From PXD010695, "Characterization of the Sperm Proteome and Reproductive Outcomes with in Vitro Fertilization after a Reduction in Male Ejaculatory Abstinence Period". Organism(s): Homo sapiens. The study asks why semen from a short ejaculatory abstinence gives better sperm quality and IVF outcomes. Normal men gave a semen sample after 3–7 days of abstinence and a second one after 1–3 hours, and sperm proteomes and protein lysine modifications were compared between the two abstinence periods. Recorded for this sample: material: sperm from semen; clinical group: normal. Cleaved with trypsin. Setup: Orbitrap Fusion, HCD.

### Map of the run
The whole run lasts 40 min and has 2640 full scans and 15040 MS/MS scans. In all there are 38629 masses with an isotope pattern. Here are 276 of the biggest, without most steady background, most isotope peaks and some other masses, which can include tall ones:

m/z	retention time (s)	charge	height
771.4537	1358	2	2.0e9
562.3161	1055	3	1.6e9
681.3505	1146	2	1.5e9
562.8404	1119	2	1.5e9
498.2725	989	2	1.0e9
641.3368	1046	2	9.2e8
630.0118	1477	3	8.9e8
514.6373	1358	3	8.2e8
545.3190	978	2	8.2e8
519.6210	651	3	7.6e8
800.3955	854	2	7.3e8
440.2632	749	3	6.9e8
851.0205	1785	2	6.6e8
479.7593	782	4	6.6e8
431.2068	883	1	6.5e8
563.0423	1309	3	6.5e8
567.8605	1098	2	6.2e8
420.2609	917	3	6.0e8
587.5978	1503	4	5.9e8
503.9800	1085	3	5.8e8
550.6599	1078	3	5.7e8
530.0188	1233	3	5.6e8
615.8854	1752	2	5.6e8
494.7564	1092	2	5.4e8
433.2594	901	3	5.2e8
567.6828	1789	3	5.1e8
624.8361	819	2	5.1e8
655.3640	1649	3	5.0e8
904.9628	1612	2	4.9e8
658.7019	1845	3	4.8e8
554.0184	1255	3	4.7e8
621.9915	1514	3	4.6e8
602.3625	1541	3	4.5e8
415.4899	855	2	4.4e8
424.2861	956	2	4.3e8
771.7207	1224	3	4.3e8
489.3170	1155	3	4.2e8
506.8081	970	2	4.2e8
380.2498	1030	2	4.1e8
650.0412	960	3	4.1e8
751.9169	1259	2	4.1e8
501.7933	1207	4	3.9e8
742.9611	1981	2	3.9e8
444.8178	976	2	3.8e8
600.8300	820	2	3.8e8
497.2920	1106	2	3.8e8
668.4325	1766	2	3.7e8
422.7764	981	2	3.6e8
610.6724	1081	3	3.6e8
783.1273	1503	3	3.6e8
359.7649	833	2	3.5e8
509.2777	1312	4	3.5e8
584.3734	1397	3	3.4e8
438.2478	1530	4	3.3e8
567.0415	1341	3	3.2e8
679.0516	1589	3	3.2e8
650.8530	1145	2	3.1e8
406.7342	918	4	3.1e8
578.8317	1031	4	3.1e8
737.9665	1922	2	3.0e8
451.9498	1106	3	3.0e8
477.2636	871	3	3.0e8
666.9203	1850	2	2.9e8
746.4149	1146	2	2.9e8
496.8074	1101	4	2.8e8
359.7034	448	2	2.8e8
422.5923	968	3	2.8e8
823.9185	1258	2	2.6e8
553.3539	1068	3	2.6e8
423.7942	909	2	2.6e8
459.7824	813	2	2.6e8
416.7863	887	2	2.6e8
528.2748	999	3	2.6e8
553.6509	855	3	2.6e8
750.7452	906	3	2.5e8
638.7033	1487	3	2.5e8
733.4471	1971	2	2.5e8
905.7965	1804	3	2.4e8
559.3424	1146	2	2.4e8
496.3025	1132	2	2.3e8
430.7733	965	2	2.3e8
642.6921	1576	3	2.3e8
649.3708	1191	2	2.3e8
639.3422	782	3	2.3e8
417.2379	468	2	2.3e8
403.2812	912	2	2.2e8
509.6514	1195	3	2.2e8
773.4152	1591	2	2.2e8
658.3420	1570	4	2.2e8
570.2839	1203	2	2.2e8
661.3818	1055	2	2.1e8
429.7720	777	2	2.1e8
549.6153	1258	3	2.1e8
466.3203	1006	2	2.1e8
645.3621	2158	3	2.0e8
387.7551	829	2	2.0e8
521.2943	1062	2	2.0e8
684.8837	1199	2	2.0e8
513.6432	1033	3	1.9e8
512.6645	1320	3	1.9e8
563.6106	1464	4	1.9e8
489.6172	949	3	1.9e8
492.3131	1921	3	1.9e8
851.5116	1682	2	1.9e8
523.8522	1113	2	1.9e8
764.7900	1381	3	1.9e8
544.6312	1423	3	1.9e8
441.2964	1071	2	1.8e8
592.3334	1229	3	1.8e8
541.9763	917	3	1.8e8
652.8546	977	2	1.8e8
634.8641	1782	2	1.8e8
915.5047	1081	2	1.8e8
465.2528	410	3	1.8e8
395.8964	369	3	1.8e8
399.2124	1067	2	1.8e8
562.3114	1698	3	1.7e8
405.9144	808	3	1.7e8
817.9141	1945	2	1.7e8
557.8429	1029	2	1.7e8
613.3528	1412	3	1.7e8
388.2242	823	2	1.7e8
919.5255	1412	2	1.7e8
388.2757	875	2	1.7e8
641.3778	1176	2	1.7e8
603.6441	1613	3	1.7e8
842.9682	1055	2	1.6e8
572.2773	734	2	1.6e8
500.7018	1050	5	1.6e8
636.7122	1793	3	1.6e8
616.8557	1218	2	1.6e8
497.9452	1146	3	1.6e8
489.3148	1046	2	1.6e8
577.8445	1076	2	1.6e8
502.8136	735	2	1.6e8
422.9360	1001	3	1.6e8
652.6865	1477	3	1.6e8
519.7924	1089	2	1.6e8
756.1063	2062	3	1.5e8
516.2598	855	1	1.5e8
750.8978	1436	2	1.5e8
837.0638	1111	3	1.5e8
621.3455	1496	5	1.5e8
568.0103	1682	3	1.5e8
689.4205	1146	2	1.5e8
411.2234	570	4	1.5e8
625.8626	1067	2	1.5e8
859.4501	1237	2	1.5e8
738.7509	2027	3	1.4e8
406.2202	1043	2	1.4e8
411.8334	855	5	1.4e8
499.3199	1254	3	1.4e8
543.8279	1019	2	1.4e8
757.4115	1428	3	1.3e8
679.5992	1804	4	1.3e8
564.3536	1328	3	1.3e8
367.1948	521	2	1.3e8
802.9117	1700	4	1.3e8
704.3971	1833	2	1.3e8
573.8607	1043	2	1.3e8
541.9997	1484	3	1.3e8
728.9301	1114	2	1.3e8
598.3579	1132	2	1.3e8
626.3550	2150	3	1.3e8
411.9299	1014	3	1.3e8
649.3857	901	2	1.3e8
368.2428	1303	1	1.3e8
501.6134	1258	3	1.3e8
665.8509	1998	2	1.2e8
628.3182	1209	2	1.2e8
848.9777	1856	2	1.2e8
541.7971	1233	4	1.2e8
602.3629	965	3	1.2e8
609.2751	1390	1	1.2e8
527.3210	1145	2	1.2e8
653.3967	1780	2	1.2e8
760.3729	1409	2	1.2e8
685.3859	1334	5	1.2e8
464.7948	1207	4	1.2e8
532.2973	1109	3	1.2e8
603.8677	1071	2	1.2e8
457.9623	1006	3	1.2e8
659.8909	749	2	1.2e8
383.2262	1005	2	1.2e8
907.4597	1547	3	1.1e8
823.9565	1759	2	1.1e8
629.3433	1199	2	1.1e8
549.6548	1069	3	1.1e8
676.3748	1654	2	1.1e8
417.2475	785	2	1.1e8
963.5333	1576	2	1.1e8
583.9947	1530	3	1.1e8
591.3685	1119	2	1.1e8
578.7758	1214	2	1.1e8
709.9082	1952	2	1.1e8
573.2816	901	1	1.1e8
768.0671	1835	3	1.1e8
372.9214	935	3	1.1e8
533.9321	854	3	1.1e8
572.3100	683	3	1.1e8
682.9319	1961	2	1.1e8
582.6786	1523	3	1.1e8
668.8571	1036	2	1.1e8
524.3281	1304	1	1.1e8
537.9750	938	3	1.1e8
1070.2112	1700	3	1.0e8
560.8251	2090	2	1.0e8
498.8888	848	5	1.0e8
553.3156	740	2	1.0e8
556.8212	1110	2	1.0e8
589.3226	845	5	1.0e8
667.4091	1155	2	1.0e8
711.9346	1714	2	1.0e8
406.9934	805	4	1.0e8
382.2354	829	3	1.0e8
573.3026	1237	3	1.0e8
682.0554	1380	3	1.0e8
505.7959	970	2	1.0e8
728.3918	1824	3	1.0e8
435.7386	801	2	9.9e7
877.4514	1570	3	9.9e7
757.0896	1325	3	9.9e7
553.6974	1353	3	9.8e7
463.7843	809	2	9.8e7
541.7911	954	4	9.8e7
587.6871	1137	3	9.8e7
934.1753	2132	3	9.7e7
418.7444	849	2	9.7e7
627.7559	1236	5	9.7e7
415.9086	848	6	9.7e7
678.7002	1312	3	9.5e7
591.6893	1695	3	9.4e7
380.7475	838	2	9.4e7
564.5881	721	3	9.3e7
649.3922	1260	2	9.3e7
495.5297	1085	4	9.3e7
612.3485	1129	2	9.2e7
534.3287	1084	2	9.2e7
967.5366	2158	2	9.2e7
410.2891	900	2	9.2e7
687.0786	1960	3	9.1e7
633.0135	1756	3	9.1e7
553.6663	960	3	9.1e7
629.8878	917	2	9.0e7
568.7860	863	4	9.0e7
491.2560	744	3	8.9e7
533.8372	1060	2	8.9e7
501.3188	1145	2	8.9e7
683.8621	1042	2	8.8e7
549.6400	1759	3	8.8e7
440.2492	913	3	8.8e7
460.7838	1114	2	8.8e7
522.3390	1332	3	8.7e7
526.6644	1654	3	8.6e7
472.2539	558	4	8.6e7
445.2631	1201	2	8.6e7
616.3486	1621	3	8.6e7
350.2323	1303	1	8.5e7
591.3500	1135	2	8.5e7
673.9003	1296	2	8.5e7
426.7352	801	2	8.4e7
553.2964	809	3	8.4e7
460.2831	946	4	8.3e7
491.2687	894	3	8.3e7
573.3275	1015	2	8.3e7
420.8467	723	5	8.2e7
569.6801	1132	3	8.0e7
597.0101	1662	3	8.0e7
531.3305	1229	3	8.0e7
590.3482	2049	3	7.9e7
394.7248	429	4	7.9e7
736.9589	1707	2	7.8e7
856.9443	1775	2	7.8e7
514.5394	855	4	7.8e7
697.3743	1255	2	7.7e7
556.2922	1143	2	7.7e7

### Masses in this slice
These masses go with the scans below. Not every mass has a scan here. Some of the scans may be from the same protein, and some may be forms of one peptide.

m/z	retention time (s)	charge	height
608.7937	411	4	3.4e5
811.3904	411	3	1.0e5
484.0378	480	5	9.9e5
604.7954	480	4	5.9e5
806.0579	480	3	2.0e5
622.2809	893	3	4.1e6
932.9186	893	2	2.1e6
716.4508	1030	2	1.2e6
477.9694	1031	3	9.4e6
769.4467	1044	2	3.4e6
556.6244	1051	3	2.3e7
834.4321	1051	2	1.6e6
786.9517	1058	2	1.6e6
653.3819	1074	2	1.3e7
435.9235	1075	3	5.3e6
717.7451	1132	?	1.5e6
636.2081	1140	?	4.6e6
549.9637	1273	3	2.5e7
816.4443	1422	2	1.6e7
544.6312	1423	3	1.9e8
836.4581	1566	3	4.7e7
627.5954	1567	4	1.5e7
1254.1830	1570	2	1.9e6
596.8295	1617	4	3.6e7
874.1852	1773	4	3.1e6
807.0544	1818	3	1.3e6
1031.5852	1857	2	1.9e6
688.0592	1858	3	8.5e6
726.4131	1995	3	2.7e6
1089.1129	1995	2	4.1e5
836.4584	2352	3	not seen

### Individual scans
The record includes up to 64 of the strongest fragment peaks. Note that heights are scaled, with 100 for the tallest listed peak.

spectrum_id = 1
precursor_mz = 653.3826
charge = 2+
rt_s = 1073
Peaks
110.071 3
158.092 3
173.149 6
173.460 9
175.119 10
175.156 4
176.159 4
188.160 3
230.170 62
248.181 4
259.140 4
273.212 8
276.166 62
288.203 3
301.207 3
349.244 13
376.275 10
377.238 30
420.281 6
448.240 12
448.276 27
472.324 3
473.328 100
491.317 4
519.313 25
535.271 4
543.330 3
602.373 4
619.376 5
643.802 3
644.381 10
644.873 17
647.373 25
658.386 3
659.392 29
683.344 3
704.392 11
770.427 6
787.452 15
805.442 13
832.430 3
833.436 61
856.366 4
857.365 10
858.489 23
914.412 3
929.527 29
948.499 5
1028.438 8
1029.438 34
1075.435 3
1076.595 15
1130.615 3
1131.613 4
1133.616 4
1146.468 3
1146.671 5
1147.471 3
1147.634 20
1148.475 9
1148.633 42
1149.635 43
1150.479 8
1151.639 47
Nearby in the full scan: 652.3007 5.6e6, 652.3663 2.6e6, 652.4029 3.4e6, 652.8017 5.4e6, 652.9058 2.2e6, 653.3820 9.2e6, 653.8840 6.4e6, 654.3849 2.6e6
Candidate peptides:
1. (+229.16)-FAAQGEPK(+229.16) [very strong]
Source protein: Mitochondrial thiamine pyrophosphate carrier (SLC25A19, Q9HC21)
Annotated peaks: 230.17 = whole tag; 349.24 = a1; 376.28 = y1; 377.24 = b1; 420.28 = a2; 448.28 = b2; 473.33 = y2; 491.32 = a3; 519.31 = b3; 602.37 = y3; 619.38 = a4; 644.38 = precursor-H2O 2+; 644.87 = precursor-NH3 2+; 647.37 = b4; 659.39 = y4; 704.39 = b5; 770.43 = y5-NH3; 787.45 = y5; 805.44 = a6; 833.44 = b6; 858.49 = y6; 929.53 = y7

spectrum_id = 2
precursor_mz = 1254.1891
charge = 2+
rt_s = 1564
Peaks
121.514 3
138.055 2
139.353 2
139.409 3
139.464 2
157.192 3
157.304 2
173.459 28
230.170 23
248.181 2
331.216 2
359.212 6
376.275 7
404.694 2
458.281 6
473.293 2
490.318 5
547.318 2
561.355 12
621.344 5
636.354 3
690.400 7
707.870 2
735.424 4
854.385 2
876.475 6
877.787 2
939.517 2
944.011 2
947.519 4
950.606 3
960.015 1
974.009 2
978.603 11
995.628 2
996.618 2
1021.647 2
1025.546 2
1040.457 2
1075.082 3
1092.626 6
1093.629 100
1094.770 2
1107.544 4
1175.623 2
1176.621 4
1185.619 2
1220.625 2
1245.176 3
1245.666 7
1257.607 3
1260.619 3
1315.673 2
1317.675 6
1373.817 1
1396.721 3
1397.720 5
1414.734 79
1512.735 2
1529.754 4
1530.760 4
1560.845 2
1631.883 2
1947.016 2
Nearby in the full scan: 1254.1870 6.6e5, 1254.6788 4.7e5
Candidate peptides:
1. (+229.16)-EVYK(+229.16)DPPLC(+57.02)AWEANK(+229.16) [very strong]
Source protein: Sperm microtubule inner protein 6 (SPMIP6, Q8NCR6)
Annotated peaks: 230.17 = whole tag; 331.22 = a1; 359.21 = b1; 376.28 = y1; 458.28 = b2; 473.29 = y2-NH3; 490.32 = y2; 561.36 = y3; 621.34 = b3; 636.35 = int. YK(+229.16)D; 690.40 = y4; 707.87 = y10 2+; 735.42 = int. VYK(+229.16)D; 876.48 = y5; 944.01 = y12 2+; 947.52 = y6; 950.61 = a4; 974.01 = b12 2+; 978.60 = b4; 1025.55 = y13 2+; 1075.08 = y14 2+; 1093.63 = b5; 1107.54 = y7; 1220.63 = y8; 1245.18 = precursor-H2O 2+; 1245.67 = precursor-NH3 2+; 1317.68 = y9; 1396.72 = y10-H2O; 1397.72 = y10-NH3; 1414.73 = y10; 1512.74 = y11-NH3; 1529.75 = y11; 1530.76 = y11 M+1; 1560.85 = b9; 1631.88 = b10; 1947.02 = b12

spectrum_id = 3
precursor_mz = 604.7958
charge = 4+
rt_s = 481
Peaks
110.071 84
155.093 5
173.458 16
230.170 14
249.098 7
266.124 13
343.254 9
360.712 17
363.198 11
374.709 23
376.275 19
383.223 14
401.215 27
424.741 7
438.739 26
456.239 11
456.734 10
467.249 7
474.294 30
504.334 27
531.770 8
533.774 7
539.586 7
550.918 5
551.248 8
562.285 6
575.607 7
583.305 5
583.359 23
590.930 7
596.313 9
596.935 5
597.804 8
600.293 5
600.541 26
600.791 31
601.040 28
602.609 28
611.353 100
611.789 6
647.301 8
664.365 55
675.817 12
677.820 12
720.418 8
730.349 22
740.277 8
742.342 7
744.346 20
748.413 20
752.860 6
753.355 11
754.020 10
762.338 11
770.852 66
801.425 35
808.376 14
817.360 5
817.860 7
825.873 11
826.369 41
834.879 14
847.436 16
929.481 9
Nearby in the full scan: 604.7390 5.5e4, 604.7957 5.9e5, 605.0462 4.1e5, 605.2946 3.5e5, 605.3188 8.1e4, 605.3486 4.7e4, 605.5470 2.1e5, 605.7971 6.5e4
Candidate peptides:
1. (+229.16)-LMHHQGEC(+57.02)AGHQHC(+57.02)QK(+229.16) [very strong]
Source protein: F-actin-capping protein subunit alpha-3 (CAPZA3, Q96KX2)
Annotated peaks: 110.07 = immonium H; 230.17 = whole tag; 266.12 = int. HQ; 343.25 = b1; 374.71 = b4 2+; 376.28 = y1; 401.22 = y4 2+; 438.74 = b5 2+; 456.73 = y5-NH3 2+; 467.25 = b6 2+; 474.29 = b2; 504.33 = y2; 531.77 = b7 2+; 533.77 = y6 2+; 562.29 = y7 2+; 583.36 = a3; 597.80 = y8 2+; 600.29 = precursor-H2O 4+; 600.54 = precursor-NH3 4+; 600.79 = precursor-NH3 4+ M+1; 601.04 = precursor-NH3 4+ M+2; 602.61 = y13 3+; 611.35 = b3; 611.79 = b8 2+; 647.30 = b9 2+; 664.37 = y3; 675.82 = b10 2+; 677.82 = y9 2+; 720.42 = a4; 742.34 = y10 2+; 744.35 = b11 2+; 748.41 = b4; 762.34 = y11-NH3 2+; 770.85 = y11 2+; 801.43 = y4; 808.38 = b12 2+; 825.87 = y12-H2O 2+; 826.37 = y12-NH3 2+; 834.88 = y12 2+; 929.48 = y5

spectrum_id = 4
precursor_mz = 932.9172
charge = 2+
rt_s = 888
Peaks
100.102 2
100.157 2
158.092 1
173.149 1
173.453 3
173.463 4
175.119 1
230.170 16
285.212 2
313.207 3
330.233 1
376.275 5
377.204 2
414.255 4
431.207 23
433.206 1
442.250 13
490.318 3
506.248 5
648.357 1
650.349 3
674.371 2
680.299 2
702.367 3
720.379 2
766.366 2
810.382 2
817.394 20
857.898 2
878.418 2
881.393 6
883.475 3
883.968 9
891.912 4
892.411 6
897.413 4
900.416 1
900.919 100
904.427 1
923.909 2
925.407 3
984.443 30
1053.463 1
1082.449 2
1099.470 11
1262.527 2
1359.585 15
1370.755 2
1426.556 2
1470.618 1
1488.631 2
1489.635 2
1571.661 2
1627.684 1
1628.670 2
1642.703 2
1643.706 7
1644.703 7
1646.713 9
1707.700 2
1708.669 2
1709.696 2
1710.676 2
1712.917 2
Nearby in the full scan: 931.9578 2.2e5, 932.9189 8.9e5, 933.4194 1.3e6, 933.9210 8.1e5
Candidate peptides:
1. (+229.16)-M(+15.99)EPYN(+0.98)SSC(+57.02)C(+57.02)NK(+229.16) [very strong]
Source protein: Sperm microtubule inner protein 6 (SPMIP6, Q8NCR6)
Annotated peaks: 230.17 = whole tag; 376.28 = y1; 377.20 = b1; 442.25 = b2-CH4SO; 490.32 = y2; 506.25 = b2; 650.35 = y3; 680.30 = y9 2+; 702.37 = b4-CH4SO; 766.37 = b4; 810.38 = y4; 817.39 = b5-CH4SO; 881.39 = b5; 897.41 = y5; 900.92 = precursor-CH4SO 2+; 904.43 = b6-CH4SO; 923.91 = precursor-H2O 2+; 984.44 = y6; 1082.45 = y7-NH3; 1099.47 = y7; 1262.53 = y8; 1359.59 = y9; 1470.62 = y10-H2O; 1488.63 = y10; 1489.64 = y10 M+1

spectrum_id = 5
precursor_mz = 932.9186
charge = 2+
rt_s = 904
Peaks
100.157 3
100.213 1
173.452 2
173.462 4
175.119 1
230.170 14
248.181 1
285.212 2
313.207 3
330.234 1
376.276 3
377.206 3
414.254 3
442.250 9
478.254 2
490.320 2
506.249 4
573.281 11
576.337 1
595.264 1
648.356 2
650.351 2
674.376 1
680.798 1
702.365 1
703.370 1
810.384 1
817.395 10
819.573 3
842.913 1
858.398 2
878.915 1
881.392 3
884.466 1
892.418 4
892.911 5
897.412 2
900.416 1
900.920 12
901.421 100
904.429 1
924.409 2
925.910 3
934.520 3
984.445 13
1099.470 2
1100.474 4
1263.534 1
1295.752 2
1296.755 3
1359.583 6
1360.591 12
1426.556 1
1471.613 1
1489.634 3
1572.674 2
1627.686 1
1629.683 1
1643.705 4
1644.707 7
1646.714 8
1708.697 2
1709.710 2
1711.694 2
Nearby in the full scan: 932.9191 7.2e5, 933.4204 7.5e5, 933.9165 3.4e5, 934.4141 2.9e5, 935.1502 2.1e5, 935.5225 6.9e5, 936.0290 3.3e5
The same precursor as scan 4 and at about the same time. The peaks in common include that scan's y1, y2, y3, y4, y5, y6, y7 and y9.
Candidate peptides:
1. (+229.16)-M(+15.99)EPYN(+0.98)SSC(+57.02)C(+57.02)NK(+229.16) [strong]
Source protein: Sperm microtubule inner protein 6 (SPMIP6, Q8NCR6)
Annotated peaks: 230.17 = whole tag; 376.28 = y1; 377.21 = b1; 442.25 = b2-CH4SO; 478.25 = a2; 490.32 = y2; 506.25 = b2; 650.35 = y3; 702.37 = b4-CH4SO; 810.38 = y4; 817.40 = b5-CH4SO; 881.39 = b5; 897.41 = y5; 900.92 = precursor-CH4SO 2+; 904.43 = b6-CH4SO; 924.41 = precursor-NH3 2+; 984.45 = y6; 1099.47 = y7; 1359.58 = y9; 1471.61 = y10-NH3

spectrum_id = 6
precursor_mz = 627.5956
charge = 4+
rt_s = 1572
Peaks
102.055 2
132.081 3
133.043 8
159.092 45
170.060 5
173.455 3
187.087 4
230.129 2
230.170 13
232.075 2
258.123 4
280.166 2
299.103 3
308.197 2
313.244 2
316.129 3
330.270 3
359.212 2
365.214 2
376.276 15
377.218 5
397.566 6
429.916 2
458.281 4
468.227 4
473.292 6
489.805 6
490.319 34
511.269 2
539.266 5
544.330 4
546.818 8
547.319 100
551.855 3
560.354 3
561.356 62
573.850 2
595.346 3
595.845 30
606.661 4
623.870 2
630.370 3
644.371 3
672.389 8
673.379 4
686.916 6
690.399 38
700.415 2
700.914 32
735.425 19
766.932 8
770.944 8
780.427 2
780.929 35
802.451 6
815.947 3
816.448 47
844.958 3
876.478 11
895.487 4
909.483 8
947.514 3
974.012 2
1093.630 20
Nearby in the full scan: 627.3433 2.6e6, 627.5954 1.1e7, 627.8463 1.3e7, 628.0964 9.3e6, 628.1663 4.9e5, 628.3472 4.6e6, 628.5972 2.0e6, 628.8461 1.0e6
Same neutral mass as scan 2, in a different charge state and at about the same time. The peaks in common include scan 2's b5, b12 2+, y1, y2, y3, y4, y5 and y6.
Candidate peptides:
1. (+229.16)-EVYK(+229.16)DPPLC(+57.02)AWEANK(+229.16) [very strong]
Source protein: Sperm microtubule inner protein 6 (SPMIP6, Q8NCR6)
Annotated peaks: 102.06 = immonium E; 133.04 = immonium C(cam); 159.09 = immonium W; 230.13 = int. AW-CO; 230.17 = whole tag; 232.08 = int. C(+57.02)A; 258.12 = int. AW; 308.20 = int. PPL; 316.13 = int. WE; 359.21 = b1; 376.28 = y1; 458.28 = b2; 468.23 = int. PPLC(+57.02); 473.29 = y2-NH3; 489.81 = b4 2+; 490.32 = y2; 539.27 = int. PPLC(+57.02)A; 544.33 = y3-NH3; 547.32 = b5 2+; 561.36 = y3; 595.85 = b6 2+; 644.37 = b7 2+; 672.39 = y4-H2O; 690.40 = y4; 700.91 = b8 2+; 735.43 = int. VYK(+229.16)D; 780.93 = b9 2+; 816.45 = b10 2+; 876.48 = y5; 909.48 = b11 2+; 947.51 = y6; 974.01 = b12 2+; 1093.63 = b5

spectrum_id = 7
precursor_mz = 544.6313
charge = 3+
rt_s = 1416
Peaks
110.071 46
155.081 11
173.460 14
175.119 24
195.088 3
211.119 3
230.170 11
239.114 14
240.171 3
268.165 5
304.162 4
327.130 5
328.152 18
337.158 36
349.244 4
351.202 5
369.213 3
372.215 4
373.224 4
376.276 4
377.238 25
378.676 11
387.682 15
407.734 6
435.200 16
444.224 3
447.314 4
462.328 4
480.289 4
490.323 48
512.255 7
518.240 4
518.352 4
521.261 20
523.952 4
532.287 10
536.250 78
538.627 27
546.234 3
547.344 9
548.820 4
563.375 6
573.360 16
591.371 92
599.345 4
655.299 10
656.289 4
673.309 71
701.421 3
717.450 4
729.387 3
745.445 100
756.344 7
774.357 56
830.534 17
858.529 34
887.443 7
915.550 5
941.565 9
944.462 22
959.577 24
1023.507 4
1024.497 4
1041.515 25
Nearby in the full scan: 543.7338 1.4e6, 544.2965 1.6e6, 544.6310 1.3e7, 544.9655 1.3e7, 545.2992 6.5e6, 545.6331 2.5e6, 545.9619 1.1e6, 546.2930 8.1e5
Candidate peptides:
1. (+229.16)-FLTPGLTHTMER [very strong]
Source protein: Sperm microtubule inner protein 6 (SPMIP6, Q8NCR6)
Annotated peaks: 110.07 = immonium H; 155.08 = int. PG; 175.12 = y1; 211.12 = int. TH-CO; 230.17 = whole tag; 239.11 = int. TH; 268.17 = int. PGL; 304.16 = y2; 328.15 = y5-H2O 2+; 337.16 = y5 2+; 349.24 = a1; 369.21 = int. LTPG; 377.24 = b1; 378.68 = y6-H2O 2+; 387.68 = y6 2+; 435.20 = y3; 444.22 = y7 2+; 462.33 = a2; 490.32 = b2; 512.26 = y9-H2O 2+; 518.24 = y4-H2O; 521.26 = y9 2+; 536.25 = y4; 538.63 = precursor-H2O 3+; 548.82 = b8 2+; 563.38 = a3; 573.36 = b3-H2O; 591.37 = b3; 599.35 = b9 2+; 655.30 = y5-H2O; 656.29 = y5-NH3; 673.31 = y5; 717.45 = a5; 729.39 = b11 2+; 745.45 = b5; 756.34 = y6-H2O; 774.36 = y6; 830.53 = a6; 858.53 = b6; 887.44 = y7; 941.57 = b7-H2O; 944.46 = y8; 959.58 = b7; 1023.51 = y9-H2O; 1024.50 = y9-NH3; 1041.52 = y9

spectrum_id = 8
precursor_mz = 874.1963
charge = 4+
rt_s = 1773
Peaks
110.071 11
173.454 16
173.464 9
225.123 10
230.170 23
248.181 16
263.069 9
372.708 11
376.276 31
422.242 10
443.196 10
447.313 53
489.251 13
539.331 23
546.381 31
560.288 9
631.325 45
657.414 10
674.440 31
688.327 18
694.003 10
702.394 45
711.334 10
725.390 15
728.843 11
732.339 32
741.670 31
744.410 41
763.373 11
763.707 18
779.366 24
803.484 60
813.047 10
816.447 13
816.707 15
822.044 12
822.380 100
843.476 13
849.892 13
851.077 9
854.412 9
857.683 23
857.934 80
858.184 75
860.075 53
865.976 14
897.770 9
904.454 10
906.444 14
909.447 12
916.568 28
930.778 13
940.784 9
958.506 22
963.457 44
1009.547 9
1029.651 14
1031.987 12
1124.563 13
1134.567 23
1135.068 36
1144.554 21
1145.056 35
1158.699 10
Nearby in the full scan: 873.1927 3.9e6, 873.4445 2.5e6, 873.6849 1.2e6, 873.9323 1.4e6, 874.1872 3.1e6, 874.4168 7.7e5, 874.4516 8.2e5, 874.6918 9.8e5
Candidate peptides: unidentified

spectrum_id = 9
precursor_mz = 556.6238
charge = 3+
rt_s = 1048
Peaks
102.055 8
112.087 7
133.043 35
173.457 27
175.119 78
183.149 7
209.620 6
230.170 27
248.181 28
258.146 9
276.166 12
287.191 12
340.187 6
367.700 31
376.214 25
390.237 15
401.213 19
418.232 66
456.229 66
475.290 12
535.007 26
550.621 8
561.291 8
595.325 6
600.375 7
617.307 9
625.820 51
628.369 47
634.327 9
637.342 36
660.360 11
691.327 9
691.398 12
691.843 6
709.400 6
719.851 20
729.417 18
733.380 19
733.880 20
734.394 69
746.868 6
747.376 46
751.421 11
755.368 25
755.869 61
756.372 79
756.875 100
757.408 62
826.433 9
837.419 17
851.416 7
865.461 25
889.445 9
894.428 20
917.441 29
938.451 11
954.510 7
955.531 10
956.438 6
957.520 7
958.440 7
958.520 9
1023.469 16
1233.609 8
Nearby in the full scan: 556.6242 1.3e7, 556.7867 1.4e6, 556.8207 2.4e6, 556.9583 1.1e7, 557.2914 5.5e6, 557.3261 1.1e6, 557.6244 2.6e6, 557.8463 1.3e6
Candidate peptides:
1. (+229.16)-GMPLEC(+57.02)PPRPER [very strong]
Source protein: Sperm microtubule inner protein 6 (SPMIP6, Q8NCR6)
Annotated peaks: 102.06 = immonium E; 112.09 = immonium R-NH3; 133.04 = immonium C(cam); 175.12 = y1; 230.17 = whole tag; 287.19 = b1; 340.19 = int. PLE; 367.70 = y6-NH3 2+; 376.21 = y6 2+; 390.24 = a2; 401.21 = y3; 418.23 = b2; 456.23 = y7 2+; 550.62 = precursor-H2O 3+; 600.38 = a4; 617.31 = y10-NH3 2+; 625.82 = y10 2+; 628.37 = b4; 634.33 = b9 2+; 637.34 = y5-NH3; 729.42 = a5; 734.39 = y6-NH3; 747.38 = b11 2+; 751.42 = y6; 757.41 = b5; 889.45 = a6; 894.43 = y7-NH3; 917.44 = b6; 1023.47 = y8-NH3; 1233.61 = y10-NH3

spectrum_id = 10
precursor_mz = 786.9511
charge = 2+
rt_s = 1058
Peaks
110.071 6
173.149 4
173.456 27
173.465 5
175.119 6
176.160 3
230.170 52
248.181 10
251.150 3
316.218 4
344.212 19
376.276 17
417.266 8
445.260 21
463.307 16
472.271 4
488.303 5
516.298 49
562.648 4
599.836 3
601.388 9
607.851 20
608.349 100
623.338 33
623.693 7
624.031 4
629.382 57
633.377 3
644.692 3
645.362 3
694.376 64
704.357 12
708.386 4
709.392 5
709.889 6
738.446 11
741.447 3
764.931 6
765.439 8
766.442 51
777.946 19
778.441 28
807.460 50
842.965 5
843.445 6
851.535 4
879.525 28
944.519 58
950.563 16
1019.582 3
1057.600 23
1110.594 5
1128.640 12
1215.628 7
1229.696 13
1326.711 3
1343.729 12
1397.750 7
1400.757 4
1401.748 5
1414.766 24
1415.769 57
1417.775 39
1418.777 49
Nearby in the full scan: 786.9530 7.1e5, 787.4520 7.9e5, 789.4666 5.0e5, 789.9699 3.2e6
Candidate peptides:
1. (+229.16)-NTALHLAC(+57.02)SK(+229.16) [very strong]
Source protein: Serine/threonine-protein phosphatase 6 regulatory ankyrin repeat subunit A (ANKRD28, O15084) (or a close relative)
Annotated peaks: 110.07 = immonium H; 230.17 = whole tag; 251.15 = int. LH; 316.22 = a1; 344.21 = b1; 376.28 = y1; 417.27 = a2; 445.26 = b2; 463.31 = y2; 488.30 = a3; 516.30 = b3; 601.39 = a4; 623.34 = y3; 629.38 = b4; 694.38 = y4; 738.45 = a5; 766.44 = b5; 777.95 = precursor-H2O 2+; 778.44 = precursor-NH3 2+; 807.46 = y5; 851.54 = a6; 879.53 = b6; 944.52 = y6; 950.56 = b7; 1057.60 = y7; 1110.59 = b8; 1128.64 = y8; 1229.70 = y9

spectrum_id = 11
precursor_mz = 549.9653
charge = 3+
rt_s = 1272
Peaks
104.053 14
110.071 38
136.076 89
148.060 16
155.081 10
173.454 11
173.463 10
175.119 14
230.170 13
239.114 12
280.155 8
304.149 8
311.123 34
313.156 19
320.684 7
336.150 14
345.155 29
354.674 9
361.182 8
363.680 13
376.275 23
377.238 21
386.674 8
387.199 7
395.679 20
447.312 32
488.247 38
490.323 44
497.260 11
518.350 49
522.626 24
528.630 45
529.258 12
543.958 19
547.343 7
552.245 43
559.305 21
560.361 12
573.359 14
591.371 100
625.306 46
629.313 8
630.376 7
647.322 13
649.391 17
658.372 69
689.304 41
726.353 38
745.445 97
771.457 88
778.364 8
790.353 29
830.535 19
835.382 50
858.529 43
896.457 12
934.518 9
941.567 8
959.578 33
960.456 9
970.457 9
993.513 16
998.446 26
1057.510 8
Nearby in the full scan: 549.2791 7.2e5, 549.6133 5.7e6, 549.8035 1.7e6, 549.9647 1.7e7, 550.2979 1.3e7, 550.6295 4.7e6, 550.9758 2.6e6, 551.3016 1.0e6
Against scan 7, this peptide measures about 16.00 Da heavier. Shared peaks include scan 7's b1, b2, b3, b5, b6, b7 and y1. Shifted by that mass, divided by the ion's charge: that scan's y4 to 552.25, y5 to 689.30, y5 2+ to 345.16, y6 to 790.35, y6 2+ to 395.68.
Candidate peptides:
1. (+229.16)-FLTPGLTHTM(+15.99)ER [very strong]
Source protein: Sperm microtubule inner protein 6 (SPMIP6, Q8NCR6)
Annotated peaks: 104.05 = immonium M; 110.07 = immonium H; 155.08 = int. PG; 175.12 = y1; 230.17 = whole tag; 239.11 = int. TH; 313.16 = y5-CH4SO 2+; 336.15 = y5-H2O 2+; 345.16 = y5 2+; 363.68 = y6-CH4SO 2+; 377.24 = b1; 386.67 = y6-H2O 2+; 387.20 = y3-CH4SO; 395.68 = y6 2+; 488.25 = y4-CH4SO; 490.32 = b2; 497.26 = y9-CH4SO 2+; 528.63 = precursor-CH4SO 3+; 529.26 = y9 2+; 543.96 = precursor-H2O 3+; 552.25 = y4; 573.36 = b3-H2O; 591.37 = b3; 625.31 = y5-CH4SO; 689.30 = y5; 726.35 = y6-CH4SO; 745.45 = b5; 790.35 = y6; 830.54 = a6; 858.53 = b6; 896.46 = y8-CH4SO; 941.57 = b7-H2O; 959.58 = b7; 960.46 = y8; 993.51 = y9-CH4SO; 1057.51 = y9
Likely also present: (+229.16)-DNSTMGYMAAK(+229.16) (3+), giving 376.28 = y1; 447.31 = y2; 518.35 = y3; 647.32 = b4; 649.39 = y4; 778.36 = b5; 835.38 = b6; 998.45 = b7

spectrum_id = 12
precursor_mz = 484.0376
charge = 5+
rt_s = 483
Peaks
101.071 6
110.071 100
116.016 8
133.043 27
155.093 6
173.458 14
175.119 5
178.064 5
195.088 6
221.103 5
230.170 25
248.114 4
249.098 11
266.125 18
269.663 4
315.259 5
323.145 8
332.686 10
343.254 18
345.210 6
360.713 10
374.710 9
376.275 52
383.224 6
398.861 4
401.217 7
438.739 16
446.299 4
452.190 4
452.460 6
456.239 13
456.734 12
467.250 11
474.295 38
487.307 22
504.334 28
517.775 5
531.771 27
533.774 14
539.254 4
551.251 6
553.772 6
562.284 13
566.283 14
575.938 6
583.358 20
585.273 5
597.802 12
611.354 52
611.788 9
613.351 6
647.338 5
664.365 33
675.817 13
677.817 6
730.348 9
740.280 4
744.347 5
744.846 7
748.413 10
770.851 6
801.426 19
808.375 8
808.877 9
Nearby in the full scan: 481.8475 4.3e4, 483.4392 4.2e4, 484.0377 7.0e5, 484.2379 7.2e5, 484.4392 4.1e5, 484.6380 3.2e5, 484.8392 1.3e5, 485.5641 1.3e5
Same neutral mass as scan 3, at another charge and at about the same time. The peaks in common include scan 3's y3, y4, y4 2+, y6 2+, y7 2+, y8 2+, y9 2+ and y11 2+.
Candidate peptides:
1. (+229.16)-LMHHQGEC(+57.02)AGHQHC(+57.02)QK(+229.16) [very strong]
Source protein: F-actin-capping protein subunit alpha-3 (CAPZA3, Q96KX2)
Annotated peaks: 101.07 = immonium Q; 110.07 = immonium H; 133.04 = immonium C(cam); 195.09 = int. GH; 230.17 = whole tag; 266.13 = int. HQ; 315.26 = a1; 323.15 = int. HQG; 332.69 = y3 2+; 343.25 = b1; 374.71 = b4 2+; 376.28 = y1; 401.22 = y4 2+; 438.74 = b5 2+; 446.30 = a2; 452.19 = int. HQGE; 456.73 = y5-NH3 2+; 467.25 = b6 2+; 474.30 = b2; 487.31 = y2-NH3; 504.33 = y2; 531.77 = b7 2+; 533.77 = y6 2+; 539.25 = b12 3+; 553.77 = y7-NH3 2+; 562.28 = y7 2+; 583.36 = a3; 597.80 = y8 2+; 611.35 = b3; 611.79 = b8 2+; 647.34 = y3-NH3; 664.37 = y3; 675.82 = b10 2+; 677.82 = y9 2+; 744.35 = b11 2+; 744.85 = b11 2+ M+1; 748.41 = b4; 770.85 = y11 2+; 801.43 = y4; 808.38 = b12 2+; 808.88 = b12 2+ M+1

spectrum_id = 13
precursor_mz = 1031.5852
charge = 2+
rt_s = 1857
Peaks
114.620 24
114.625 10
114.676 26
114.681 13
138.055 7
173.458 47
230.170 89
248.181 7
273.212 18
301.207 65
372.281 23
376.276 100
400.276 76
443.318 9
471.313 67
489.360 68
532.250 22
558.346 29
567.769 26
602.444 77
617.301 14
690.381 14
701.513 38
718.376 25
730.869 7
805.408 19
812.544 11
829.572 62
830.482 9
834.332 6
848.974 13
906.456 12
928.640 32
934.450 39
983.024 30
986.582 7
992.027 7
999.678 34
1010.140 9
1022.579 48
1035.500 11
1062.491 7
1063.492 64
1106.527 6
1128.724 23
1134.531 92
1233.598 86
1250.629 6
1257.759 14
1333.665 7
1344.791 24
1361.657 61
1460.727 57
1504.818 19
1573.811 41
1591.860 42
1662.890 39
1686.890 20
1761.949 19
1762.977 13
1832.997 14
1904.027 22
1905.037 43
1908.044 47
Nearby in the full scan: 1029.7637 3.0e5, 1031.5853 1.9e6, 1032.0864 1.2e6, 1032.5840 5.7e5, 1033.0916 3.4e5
Candidate peptides:
1. (+229.16)-AVASC(+57.02)SEEAVQVLLK(+229.16) [very strong]
Source protein: Serine/threonine-protein phosphatase 6 regulatory ankyrin repeat subunit A (ANKRD28, O15084)
Annotated peaks: 230.17 = whole tag; 273.21 = a1; 301.21 = b1; 372.28 = a2; 376.28 = y1; 400.28 = b2; 443.32 = a3; 471.31 = b3; 489.36 = y2; 558.35 = b4; 602.44 = y3; 690.38 = a5; 701.51 = y4; 718.38 = b5; 805.41 = b6; 812.54 = y5-NH3; 829.57 = y5; 906.46 = a7; 928.64 = y6; 934.45 = b7; 999.68 = y7; 1022.58 = precursor-H2O 2+; 1035.50 = a8; 1063.49 = b8; 1106.53 = a9; 1128.72 = y8; 1134.53 = b9; 1233.60 = b10; 1257.76 = y9; 1333.67 = a11; 1344.79 = y10; 1361.66 = b11; 1460.73 = b12; 1504.82 = y11; 1573.81 = b13; 1591.86 = y12; 1662.89 = y13; 1686.89 = b14; 1761.95 = y14

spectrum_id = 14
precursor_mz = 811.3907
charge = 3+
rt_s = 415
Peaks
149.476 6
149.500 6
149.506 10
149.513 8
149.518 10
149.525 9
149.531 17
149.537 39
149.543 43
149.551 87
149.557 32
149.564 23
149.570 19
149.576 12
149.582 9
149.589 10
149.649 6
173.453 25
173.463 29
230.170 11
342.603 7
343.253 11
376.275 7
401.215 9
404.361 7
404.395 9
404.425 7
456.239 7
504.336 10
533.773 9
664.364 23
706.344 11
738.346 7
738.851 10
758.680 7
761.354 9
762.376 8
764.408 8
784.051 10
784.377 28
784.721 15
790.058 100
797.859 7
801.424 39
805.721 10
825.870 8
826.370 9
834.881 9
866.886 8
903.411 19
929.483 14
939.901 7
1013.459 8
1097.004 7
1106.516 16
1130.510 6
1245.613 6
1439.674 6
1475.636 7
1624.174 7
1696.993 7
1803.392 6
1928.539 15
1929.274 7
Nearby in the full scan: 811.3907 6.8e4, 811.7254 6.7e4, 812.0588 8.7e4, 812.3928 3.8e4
Against scan 3, the neutral mass is about 16.00 Da heavier. The peaks in common include that scan's y1, y2, y3, y4, y4 2+, y5, y6 2+ and y12 2+. Shifted by that mass: that scan's b4 to 764.41.
Candidate peptides:
1. (+229.16)-LM(+15.99)HHQGEC(+57.02)AGHQHC(+57.02)QK(+229.16) [very strong]
Source protein: F-actin-capping protein subunit alpha-3 (CAPZA3, Q96KX2)
Annotated peaks: 230.17 = whole tag; 343.25 = b1; 376.28 = y1; 401.22 = y4 2+; 504.34 = y2; 533.77 = y6 2+; 664.36 = y3; 764.41 = b4; 790.06 = precursor-CH4SO 3+; 801.42 = y4; 805.72 = precursor-NH3 3+; 825.87 = y12-H2O 2+; 826.37 = y12-NH3 2+; 834.88 = y12 2+; 903.41 = y13 2+; 929.48 = y5; 1439.67 = b11-CH4SO

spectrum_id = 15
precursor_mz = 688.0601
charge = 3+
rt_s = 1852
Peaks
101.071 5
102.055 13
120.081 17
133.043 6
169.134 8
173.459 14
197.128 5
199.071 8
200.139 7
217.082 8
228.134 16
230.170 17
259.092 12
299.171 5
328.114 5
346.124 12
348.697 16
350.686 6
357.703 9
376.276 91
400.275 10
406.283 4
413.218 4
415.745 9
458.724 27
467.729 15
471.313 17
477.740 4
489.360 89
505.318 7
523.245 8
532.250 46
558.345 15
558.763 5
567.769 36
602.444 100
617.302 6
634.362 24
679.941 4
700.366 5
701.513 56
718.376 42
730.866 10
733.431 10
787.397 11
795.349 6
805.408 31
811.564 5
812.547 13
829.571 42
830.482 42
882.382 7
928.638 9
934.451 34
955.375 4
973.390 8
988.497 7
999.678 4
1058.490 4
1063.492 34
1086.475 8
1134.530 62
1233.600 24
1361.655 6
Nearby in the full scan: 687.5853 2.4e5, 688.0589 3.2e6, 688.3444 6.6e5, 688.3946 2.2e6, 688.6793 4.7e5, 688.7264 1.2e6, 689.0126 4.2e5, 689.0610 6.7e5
Same neutral mass as scan 13, at another charge and at about the same time. Recurring here: scan 13's b11, y1, y2, y3, y4, y5, y6 and y7.
Candidate peptides:
1. (+229.16)-AVASC(+57.02)SEEAVQVLLK(+229.16) [very strong]
Source protein: Serine/threonine-protein phosphatase 6 regulatory ankyrin repeat subunit A (ANKRD28, O15084)
Annotated peaks: 101.07 = immonium Q; 102.06 = immonium E; 133.04 = immonium C(cam); 199.07 = int. SE-H2O; 200.14 = int. VQ-CO; 217.08 = int. SE; 228.13 = int. VQ; 230.17 = whole tag; 259.09 = int. EE; 299.17 = int. AVQ; 328.11 = int. SEE-H2O; 346.12 = int. SEE; 376.28 = y1; 400.28 = b2; 471.31 = b3; 489.36 = y2; 558.35 = b4; 602.44 = y3; 700.37 = b5-H2O; 701.51 = y4; 718.38 = b5; 787.40 = b6-H2O; 805.41 = b6; 812.55 = y5-NH3; 829.57 = y5; 928.64 = y6; 934.45 = b7; 999.68 = y7; 1063.49 = b8; 1134.53 = b9; 1233.60 = b10; 1361.66 = b11

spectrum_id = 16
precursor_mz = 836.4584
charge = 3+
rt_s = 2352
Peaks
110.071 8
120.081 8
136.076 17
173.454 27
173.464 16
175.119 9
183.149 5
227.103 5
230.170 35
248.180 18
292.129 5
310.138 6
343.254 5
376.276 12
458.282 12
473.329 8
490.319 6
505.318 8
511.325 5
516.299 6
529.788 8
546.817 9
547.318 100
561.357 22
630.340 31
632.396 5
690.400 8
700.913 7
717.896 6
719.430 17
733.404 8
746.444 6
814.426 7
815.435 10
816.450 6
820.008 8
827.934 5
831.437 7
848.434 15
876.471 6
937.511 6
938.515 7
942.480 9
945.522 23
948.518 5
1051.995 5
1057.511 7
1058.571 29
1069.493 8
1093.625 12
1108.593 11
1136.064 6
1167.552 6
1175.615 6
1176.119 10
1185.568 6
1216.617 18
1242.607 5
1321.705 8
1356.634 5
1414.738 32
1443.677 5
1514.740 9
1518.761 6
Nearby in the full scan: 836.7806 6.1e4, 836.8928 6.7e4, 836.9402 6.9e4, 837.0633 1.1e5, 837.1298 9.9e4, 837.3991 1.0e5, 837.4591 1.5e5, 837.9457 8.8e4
Same neutral mass as scan 6, in a different charge state, but 13 min later. Recurring here: scan 6's b5 2+, b8 2+, b10 2+, y1, y2, y3, y4 and y5.
Candidate peptides:
1. (+229.16)-EVYK(+229.16)DPPLC(+57.02)AWEANK(+229.16) [very strong]
Source protein: Sperm microtubule inner protein 6 (SPMIP6, Q8NCR6)
Annotated peaks: 136.08 = immonium Y; 230.17 = whole tag; 310.14 = int. DPP; 376.28 = y1; 458.28 = b2; 490.32 = y2; 547.32 = b5 2+; 561.36 = y3; 690.40 = y4; 700.91 = b8 2+; 733.40 = int. YK(+229.16)DP; 816.45 = b10 2+; 876.47 = y5; 1093.63 = b5; 1414.74 = y10

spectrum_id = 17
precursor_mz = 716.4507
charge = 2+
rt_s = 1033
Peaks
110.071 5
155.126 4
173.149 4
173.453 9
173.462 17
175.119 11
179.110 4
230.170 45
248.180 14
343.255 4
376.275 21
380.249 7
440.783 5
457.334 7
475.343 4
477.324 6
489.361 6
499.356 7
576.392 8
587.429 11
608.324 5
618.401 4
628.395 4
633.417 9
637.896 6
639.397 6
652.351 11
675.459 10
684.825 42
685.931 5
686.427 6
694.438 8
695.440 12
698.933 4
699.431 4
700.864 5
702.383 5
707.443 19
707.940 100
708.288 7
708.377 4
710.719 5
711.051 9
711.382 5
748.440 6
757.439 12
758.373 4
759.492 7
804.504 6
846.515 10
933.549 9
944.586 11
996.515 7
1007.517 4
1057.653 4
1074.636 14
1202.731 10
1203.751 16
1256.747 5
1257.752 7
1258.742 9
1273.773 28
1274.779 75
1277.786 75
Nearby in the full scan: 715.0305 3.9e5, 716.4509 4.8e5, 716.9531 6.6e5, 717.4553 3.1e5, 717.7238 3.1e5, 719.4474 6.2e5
Candidate peptides:
1. (+229.16)-LREEVVTK(+229.16) [very strong]
Source protein: Ras GTPase-activating-like protein IQGAP2 (IQGAP2, Q13576)
Annotated peaks: 230.17 = whole tag; 343.26 = b1; 376.28 = y1; 477.32 = y2; 499.36 = b2; 576.39 = y3; 628.40 = b3; 675.46 = y4; 707.44 = precursor-H2O 2+; 707.94 = precursor-NH3 2+; 757.44 = b4; 804.50 = y5; 933.55 = y6

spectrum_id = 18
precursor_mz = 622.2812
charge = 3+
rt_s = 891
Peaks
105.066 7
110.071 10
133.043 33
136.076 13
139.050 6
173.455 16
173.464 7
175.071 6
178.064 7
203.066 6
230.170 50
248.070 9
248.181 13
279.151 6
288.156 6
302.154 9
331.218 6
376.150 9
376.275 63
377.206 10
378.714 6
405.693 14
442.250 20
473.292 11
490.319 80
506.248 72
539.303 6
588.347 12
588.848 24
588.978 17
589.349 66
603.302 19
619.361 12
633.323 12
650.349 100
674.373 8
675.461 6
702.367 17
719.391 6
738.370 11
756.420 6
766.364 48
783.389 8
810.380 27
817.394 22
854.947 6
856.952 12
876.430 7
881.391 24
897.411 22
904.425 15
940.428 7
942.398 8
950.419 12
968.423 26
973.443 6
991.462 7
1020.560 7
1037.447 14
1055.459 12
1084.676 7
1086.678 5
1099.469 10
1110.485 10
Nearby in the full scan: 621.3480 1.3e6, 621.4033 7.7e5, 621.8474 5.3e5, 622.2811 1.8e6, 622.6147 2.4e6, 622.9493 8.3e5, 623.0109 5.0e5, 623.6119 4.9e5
Same neutral mass as scan 5, at another charge and at about the same time. The peaks in common include that scan's b2, b5, y1, y2, y3, y4, y5 and y7.
Candidate peptides:
1. (+229.16)-M(+15.99)EPYN(+0.98)SSC(+57.02)C(+57.02)NK(+229.16) [very strong]
Source protein: Sperm microtubule inner protein 6 (SPMIP6, Q8NCR6)
Annotated peaks: 133.04 = immonium C(cam); 136.08 = immonium Y; 175.07 = int. SS; 203.07 = int. N(+0.98)S; 230.17 = whole tag; 248.07 = int. SC(+57.02); 376.15 = int. PYN(+0.98); 376.28 = y1; 377.21 = b1; 405.69 = y4 2+; 442.25 = b2-CH4SO; 473.29 = y2-NH3; 490.32 = y2; 506.25 = b2; 539.30 = b3-CH4SO; 603.30 = b3; 633.32 = y3-NH3; 650.35 = y3; 702.37 = b4-CH4SO; 738.37 = a4; 766.36 = b4; 810.38 = y4; 817.39 = b5-CH4SO; 881.39 = b5; 897.41 = y5; 904.43 = b6-CH4SO; 940.43 = a6; 950.42 = b6-H2O; 968.42 = b6; 991.46 = b7-CH4SO; 1037.45 = b7-H2O; 1055.46 = b7; 1099.47 = y7

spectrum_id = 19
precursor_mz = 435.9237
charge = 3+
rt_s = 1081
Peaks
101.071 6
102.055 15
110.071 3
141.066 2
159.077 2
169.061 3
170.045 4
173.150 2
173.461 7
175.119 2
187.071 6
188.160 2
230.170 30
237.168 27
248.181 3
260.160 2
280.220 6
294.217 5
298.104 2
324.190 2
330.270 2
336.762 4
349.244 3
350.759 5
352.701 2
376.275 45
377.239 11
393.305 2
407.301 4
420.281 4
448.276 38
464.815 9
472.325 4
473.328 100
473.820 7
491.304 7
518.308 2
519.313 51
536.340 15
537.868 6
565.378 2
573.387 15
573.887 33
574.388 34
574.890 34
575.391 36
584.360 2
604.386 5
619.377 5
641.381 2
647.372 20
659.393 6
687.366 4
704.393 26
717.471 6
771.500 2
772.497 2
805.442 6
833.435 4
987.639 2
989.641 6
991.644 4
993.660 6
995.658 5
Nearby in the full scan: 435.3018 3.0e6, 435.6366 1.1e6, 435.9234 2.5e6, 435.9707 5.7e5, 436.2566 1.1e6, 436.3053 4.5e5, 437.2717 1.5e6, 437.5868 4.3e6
Same neutral mass as scan 1, in a different charge state and at about the same time. The peaks in common include scan 1's b2, b3, b4, b5, b6, y1, y2 and y4.
Candidate peptides:
1. (+229.16)-FAAQGEPK(+229.16) [very strong]
Source protein: Mitochondrial thiamine pyrophosphate carrier (SLC25A19, Q9HC21)
Annotated peaks: 101.07 = immonium Q; 102.06 = immonium E; 159.08 = int. GE-CO; 169.06 = int. GE-H2O; 187.07 = int. GE; 230.17 = whole tag; 237.17 = y2 2+; 349.24 = a1; 376.28 = y1; 377.24 = b1; 420.28 = a2; 448.28 = b2; 473.33 = y2; 519.31 = b3; 584.36 = y3-H2O; 619.38 = a4; 641.38 = y4-H2O; 647.37 = b4; 659.39 = y4; 687.37 = b5-NH3; 704.39 = b5; 805.44 = a6; 833.44 = b6

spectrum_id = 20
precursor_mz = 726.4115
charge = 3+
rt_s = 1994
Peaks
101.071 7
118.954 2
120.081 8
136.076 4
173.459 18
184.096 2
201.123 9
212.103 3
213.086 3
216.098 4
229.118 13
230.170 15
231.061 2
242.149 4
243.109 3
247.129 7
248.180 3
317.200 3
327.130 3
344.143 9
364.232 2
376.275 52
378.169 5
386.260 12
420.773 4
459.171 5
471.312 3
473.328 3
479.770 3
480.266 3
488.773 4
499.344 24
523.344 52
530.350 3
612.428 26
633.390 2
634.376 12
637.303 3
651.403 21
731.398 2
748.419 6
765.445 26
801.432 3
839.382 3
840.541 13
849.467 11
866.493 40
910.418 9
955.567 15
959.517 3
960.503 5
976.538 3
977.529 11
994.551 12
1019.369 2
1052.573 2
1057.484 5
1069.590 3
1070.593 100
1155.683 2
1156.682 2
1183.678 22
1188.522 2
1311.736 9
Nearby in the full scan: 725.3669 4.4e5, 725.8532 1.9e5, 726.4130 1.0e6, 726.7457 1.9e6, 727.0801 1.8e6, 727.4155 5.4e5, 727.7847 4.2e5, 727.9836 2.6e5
Candidate peptides:
1. (+229.16)-GVLLDIDDLQTNQFK(+229.16) [very strong]
Source protein: Ras GTPase-activating-like protein IQGAP2 (IQGAP2, Q13576)
Annotated peaks: 101.07 = immonium Q; 120.08 = immonium F; 201.12 = int. LD-CO; 216.10 = int. TN; 229.12 = int. LD; 230.17 = whole tag; 231.06 = int. DD; 242.15 = int. LQ; 243.11 = int. NQ; 344.14 = int. DID; 376.28 = y1; 386.26 = b2; 459.17 = int. DIDD; 488.77 = y6-H2O 2+; 499.34 = b3; 523.34 = y2; 612.43 = b4; 633.39 = y3-H2O; 634.38 = y3-NH3; 651.40 = y3; 748.42 = y4-NH3; 765.45 = y4; 840.54 = b6; 849.47 = y5-NH3; 866.49 = y5; 955.57 = b7; 976.54 = y6-H2O; 977.53 = y6-NH3; 994.55 = y6; 1052.57 = b8-H2O; 1070.59 = b8; 1155.68 = a9; 1156.68 = a9 M+1; 1183.68 = b9; 1311.74 = b10

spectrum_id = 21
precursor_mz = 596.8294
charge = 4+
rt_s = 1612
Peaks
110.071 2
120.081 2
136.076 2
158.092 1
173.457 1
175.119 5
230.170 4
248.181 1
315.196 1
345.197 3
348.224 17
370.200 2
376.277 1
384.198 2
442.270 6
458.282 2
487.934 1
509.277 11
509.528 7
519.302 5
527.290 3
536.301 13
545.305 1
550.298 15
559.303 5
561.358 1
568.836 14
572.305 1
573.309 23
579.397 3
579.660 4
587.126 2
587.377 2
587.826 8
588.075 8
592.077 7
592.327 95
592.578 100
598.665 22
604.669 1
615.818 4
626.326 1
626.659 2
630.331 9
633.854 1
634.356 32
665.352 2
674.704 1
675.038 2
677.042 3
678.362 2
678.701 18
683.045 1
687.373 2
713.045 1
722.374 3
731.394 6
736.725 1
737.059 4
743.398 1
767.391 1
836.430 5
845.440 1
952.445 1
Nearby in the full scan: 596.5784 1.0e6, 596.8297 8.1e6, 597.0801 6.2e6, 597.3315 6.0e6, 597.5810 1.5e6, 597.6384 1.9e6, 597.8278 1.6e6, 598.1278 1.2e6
Candidate peptides: unknown

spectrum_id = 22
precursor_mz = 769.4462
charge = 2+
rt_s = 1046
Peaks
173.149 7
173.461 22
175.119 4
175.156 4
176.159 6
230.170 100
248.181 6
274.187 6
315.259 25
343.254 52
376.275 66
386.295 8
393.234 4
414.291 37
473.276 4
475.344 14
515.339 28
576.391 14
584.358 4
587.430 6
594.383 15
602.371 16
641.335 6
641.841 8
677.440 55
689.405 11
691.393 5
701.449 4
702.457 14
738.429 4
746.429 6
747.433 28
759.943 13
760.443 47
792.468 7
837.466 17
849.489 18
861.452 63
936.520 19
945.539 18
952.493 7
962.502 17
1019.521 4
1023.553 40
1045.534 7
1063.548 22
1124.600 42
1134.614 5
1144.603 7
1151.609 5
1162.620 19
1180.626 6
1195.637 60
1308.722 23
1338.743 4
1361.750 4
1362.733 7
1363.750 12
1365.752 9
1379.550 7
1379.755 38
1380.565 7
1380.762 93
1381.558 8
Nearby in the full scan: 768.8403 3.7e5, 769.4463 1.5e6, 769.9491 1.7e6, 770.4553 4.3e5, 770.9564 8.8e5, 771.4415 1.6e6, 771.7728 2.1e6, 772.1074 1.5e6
Candidate peptides:
1. (+229.16)-LATSSGDTTVK(+229.16) [very strong]
Source protein: Sperm-associated antigen 16 protein (SPAG16, Q8N0X2)
Annotated peaks: 230.17 = whole tag; 315.26 = a1; 343.25 = b1; 376.28 = y1; 386.30 = a2; 414.29 = b2; 475.34 = y2; 515.34 = b3; 576.39 = y3; 584.36 = b4-H2O; 602.37 = b4; 677.44 = y4; 689.41 = b5; 746.43 = b6; 760.44 = precursor-H2O 2+; 792.47 = y5; 849.49 = y6; 861.45 = b7; 936.52 = y7; 962.50 = b8; 1023.55 = y8; 1045.53 = b9-H2O; 1063.55 = b9; 1124.60 = y9; 1134.61 = a10; 1144.60 = b10-H2O; 1162.62 = b10; 1195.64 = y10

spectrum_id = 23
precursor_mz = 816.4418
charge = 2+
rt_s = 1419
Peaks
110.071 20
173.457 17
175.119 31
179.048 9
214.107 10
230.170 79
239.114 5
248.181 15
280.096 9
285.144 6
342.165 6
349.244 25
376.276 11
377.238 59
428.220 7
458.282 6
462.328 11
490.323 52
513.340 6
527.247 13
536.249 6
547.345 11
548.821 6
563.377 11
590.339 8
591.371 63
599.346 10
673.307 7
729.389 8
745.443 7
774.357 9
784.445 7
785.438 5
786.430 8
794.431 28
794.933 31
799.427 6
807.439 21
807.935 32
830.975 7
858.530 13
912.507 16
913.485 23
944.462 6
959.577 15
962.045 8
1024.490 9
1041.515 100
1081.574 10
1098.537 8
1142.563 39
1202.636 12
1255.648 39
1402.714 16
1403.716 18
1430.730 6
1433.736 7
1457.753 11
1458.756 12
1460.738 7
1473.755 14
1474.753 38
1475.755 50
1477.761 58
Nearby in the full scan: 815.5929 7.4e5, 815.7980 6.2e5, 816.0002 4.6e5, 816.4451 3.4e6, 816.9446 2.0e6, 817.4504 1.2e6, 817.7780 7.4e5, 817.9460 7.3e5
Same neutral mass as scan 7, at another charge and at about the same time. Recurring here: that scan's b9 2+, b11 2+, y1, y4, y5, y6, y8 and y9.
Candidate peptides:
1. (+229.16)-FLTPGLTHTMER [very strong]
Source protein: Sperm microtubule inner protein 6 (SPMIP6, Q8NCR6)
Annotated peaks: 110.07 = immonium H; 175.12 = y1; 230.17 = whole tag; 239.11 = int. TH; 349.24 = a1; 377.24 = b1; 462.33 = a2; 490.32 = b2; 536.25 = y4; 548.82 = b8 2+; 563.38 = a3; 590.34 = b9-H2O 2+; 591.37 = b3; 599.35 = b9 2+; 673.31 = y5; 729.39 = b11 2+; 745.44 = b5; 774.36 = y6; 807.44 = precursor-H2O 2+; 807.94 = precursor-NH3 2+; 858.53 = b6; 944.46 = y8; 959.58 = b7; 1024.49 = y9-NH3; 1041.52 = y9; 1142.56 = y10; 1255.65 = y11

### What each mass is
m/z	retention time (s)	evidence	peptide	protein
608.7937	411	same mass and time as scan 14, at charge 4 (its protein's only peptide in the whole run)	(+229.16)-LM(+15.99)HHQGEC(+57.02)AGHQHC(+57.02)QK(+229.16)	CAPZA3 (rests on one peptide)
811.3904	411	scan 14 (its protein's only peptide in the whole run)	(+229.16)-LM(+15.99)HHQGEC(+57.02)AGHQHC(+57.02)QK(+229.16)	CAPZA3 (rests on one peptide)
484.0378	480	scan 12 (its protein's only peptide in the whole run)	(+229.16)-LMHHQGEC(+57.02)AGHQHC(+57.02)QK(+229.16)	CAPZA3 (rests on one peptide)
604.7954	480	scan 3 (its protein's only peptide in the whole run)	(+229.16)-LMHHQGEC(+57.02)AGHQHC(+57.02)QK(+229.16)	CAPZA3 (rests on one peptide)
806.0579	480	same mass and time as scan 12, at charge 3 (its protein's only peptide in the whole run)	(+229.16)-LMHHQGEC(+57.02)AGHQHC(+57.02)QK(+229.16)	CAPZA3 (rests on one peptide)
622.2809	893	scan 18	(+229.16)-M(+15.99)EPYN(+0.98)SSC(+57.02)C(+57.02)NK(+229.16)	SPMIP6
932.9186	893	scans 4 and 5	(+229.16)-M(+15.99)EPYN(+0.98)SSC(+57.02)C(+57.02)NK(+229.16)	SPMIP6
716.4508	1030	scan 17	(+229.16)-LREEVVTK(+229.16)	IQGAP2
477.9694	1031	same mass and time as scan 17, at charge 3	(+229.16)-LREEVVTK(+229.16)	IQGAP2
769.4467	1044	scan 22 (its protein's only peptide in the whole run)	(+229.16)-LATSSGDTTVK(+229.16)	SPAG16 (rests on one peptide)
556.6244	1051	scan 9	(+229.16)-GMPLEC(+57.02)PPRPER	SPMIP6
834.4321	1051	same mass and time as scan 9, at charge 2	(+229.16)-GMPLEC(+57.02)PPRPER	SPMIP6
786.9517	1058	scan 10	(+229.16)-NTALHLAC(+57.02)SK(+229.16)	ANKRD28 (or a close relative)
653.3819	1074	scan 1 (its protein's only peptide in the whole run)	(+229.16)-FAAQGEPK(+229.16)	SLC25A19 (rests on one peptide)
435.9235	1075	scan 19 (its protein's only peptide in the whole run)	(+229.16)-FAAQGEPK(+229.16)	SLC25A19 (rests on one peptide)
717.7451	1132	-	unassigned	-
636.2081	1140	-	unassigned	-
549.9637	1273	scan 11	(+229.16)-FLTPGLTHTM(+15.99)ER	SPMIP6
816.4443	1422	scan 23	(+229.16)-FLTPGLTHTMER	SPMIP6
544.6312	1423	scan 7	(+229.16)-FLTPGLTHTMER	SPMIP6
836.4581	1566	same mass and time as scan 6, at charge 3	(+229.16)-EVYK(+229.16)DPPLC(+57.02)AWEANK(+229.16)	SPMIP6
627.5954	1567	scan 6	(+229.16)-EVYK(+229.16)DPPLC(+57.02)AWEANK(+229.16)	SPMIP6
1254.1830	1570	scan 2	(+229.16)-EVYK(+229.16)DPPLC(+57.02)AWEANK(+229.16)	SPMIP6
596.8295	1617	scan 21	unassigned	-
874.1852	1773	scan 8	unassigned	-
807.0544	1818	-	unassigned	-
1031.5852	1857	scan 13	(+229.16)-AVASC(+57.02)SEEAVQVLLK(+229.16)	ANKRD28
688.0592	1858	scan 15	(+229.16)-AVASC(+57.02)SEEAVQVLLK(+229.16)	ANKRD28
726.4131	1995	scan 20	(+229.16)-GVLLDIDDLQTNQFK(+229.16)	IQGAP2
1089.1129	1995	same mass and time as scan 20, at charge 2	(+229.16)-GVLLDIDDLQTNQFK(+229.16)	IQGAP2
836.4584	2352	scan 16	(+229.16)-EVYK(+229.16)DPPLC(+57.02)AWEANK(+229.16)	SPMIP6

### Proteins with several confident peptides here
- Scans 2, 4, 5, 6, 7, 9, 11, 16, 18 and 23: 4 peptides of Sperm microtubule inner protein 6 (SPMIP6, Q8NCR6). These scans cover residues 27-53, 112-122 and 142-153 of its 262 residues.
- Scans 10, 13 and 15: 2 peptides of Serine/threonine-protein phosphatase 6 regulatory ankyrin repeat subunit A (ANKRD28, O15084). These scans cover residues 81-95 and 891-900 of its 1053 residues. 1 of the peptides could also come from a close relative.
- Scans 17 and 20: 2 peptides of Ras GTPase-activating-like protein IQGAP2 (IQGAP2, Q13576). These scans cover residues 807-814 and 1490-1504 of its 1575 residues.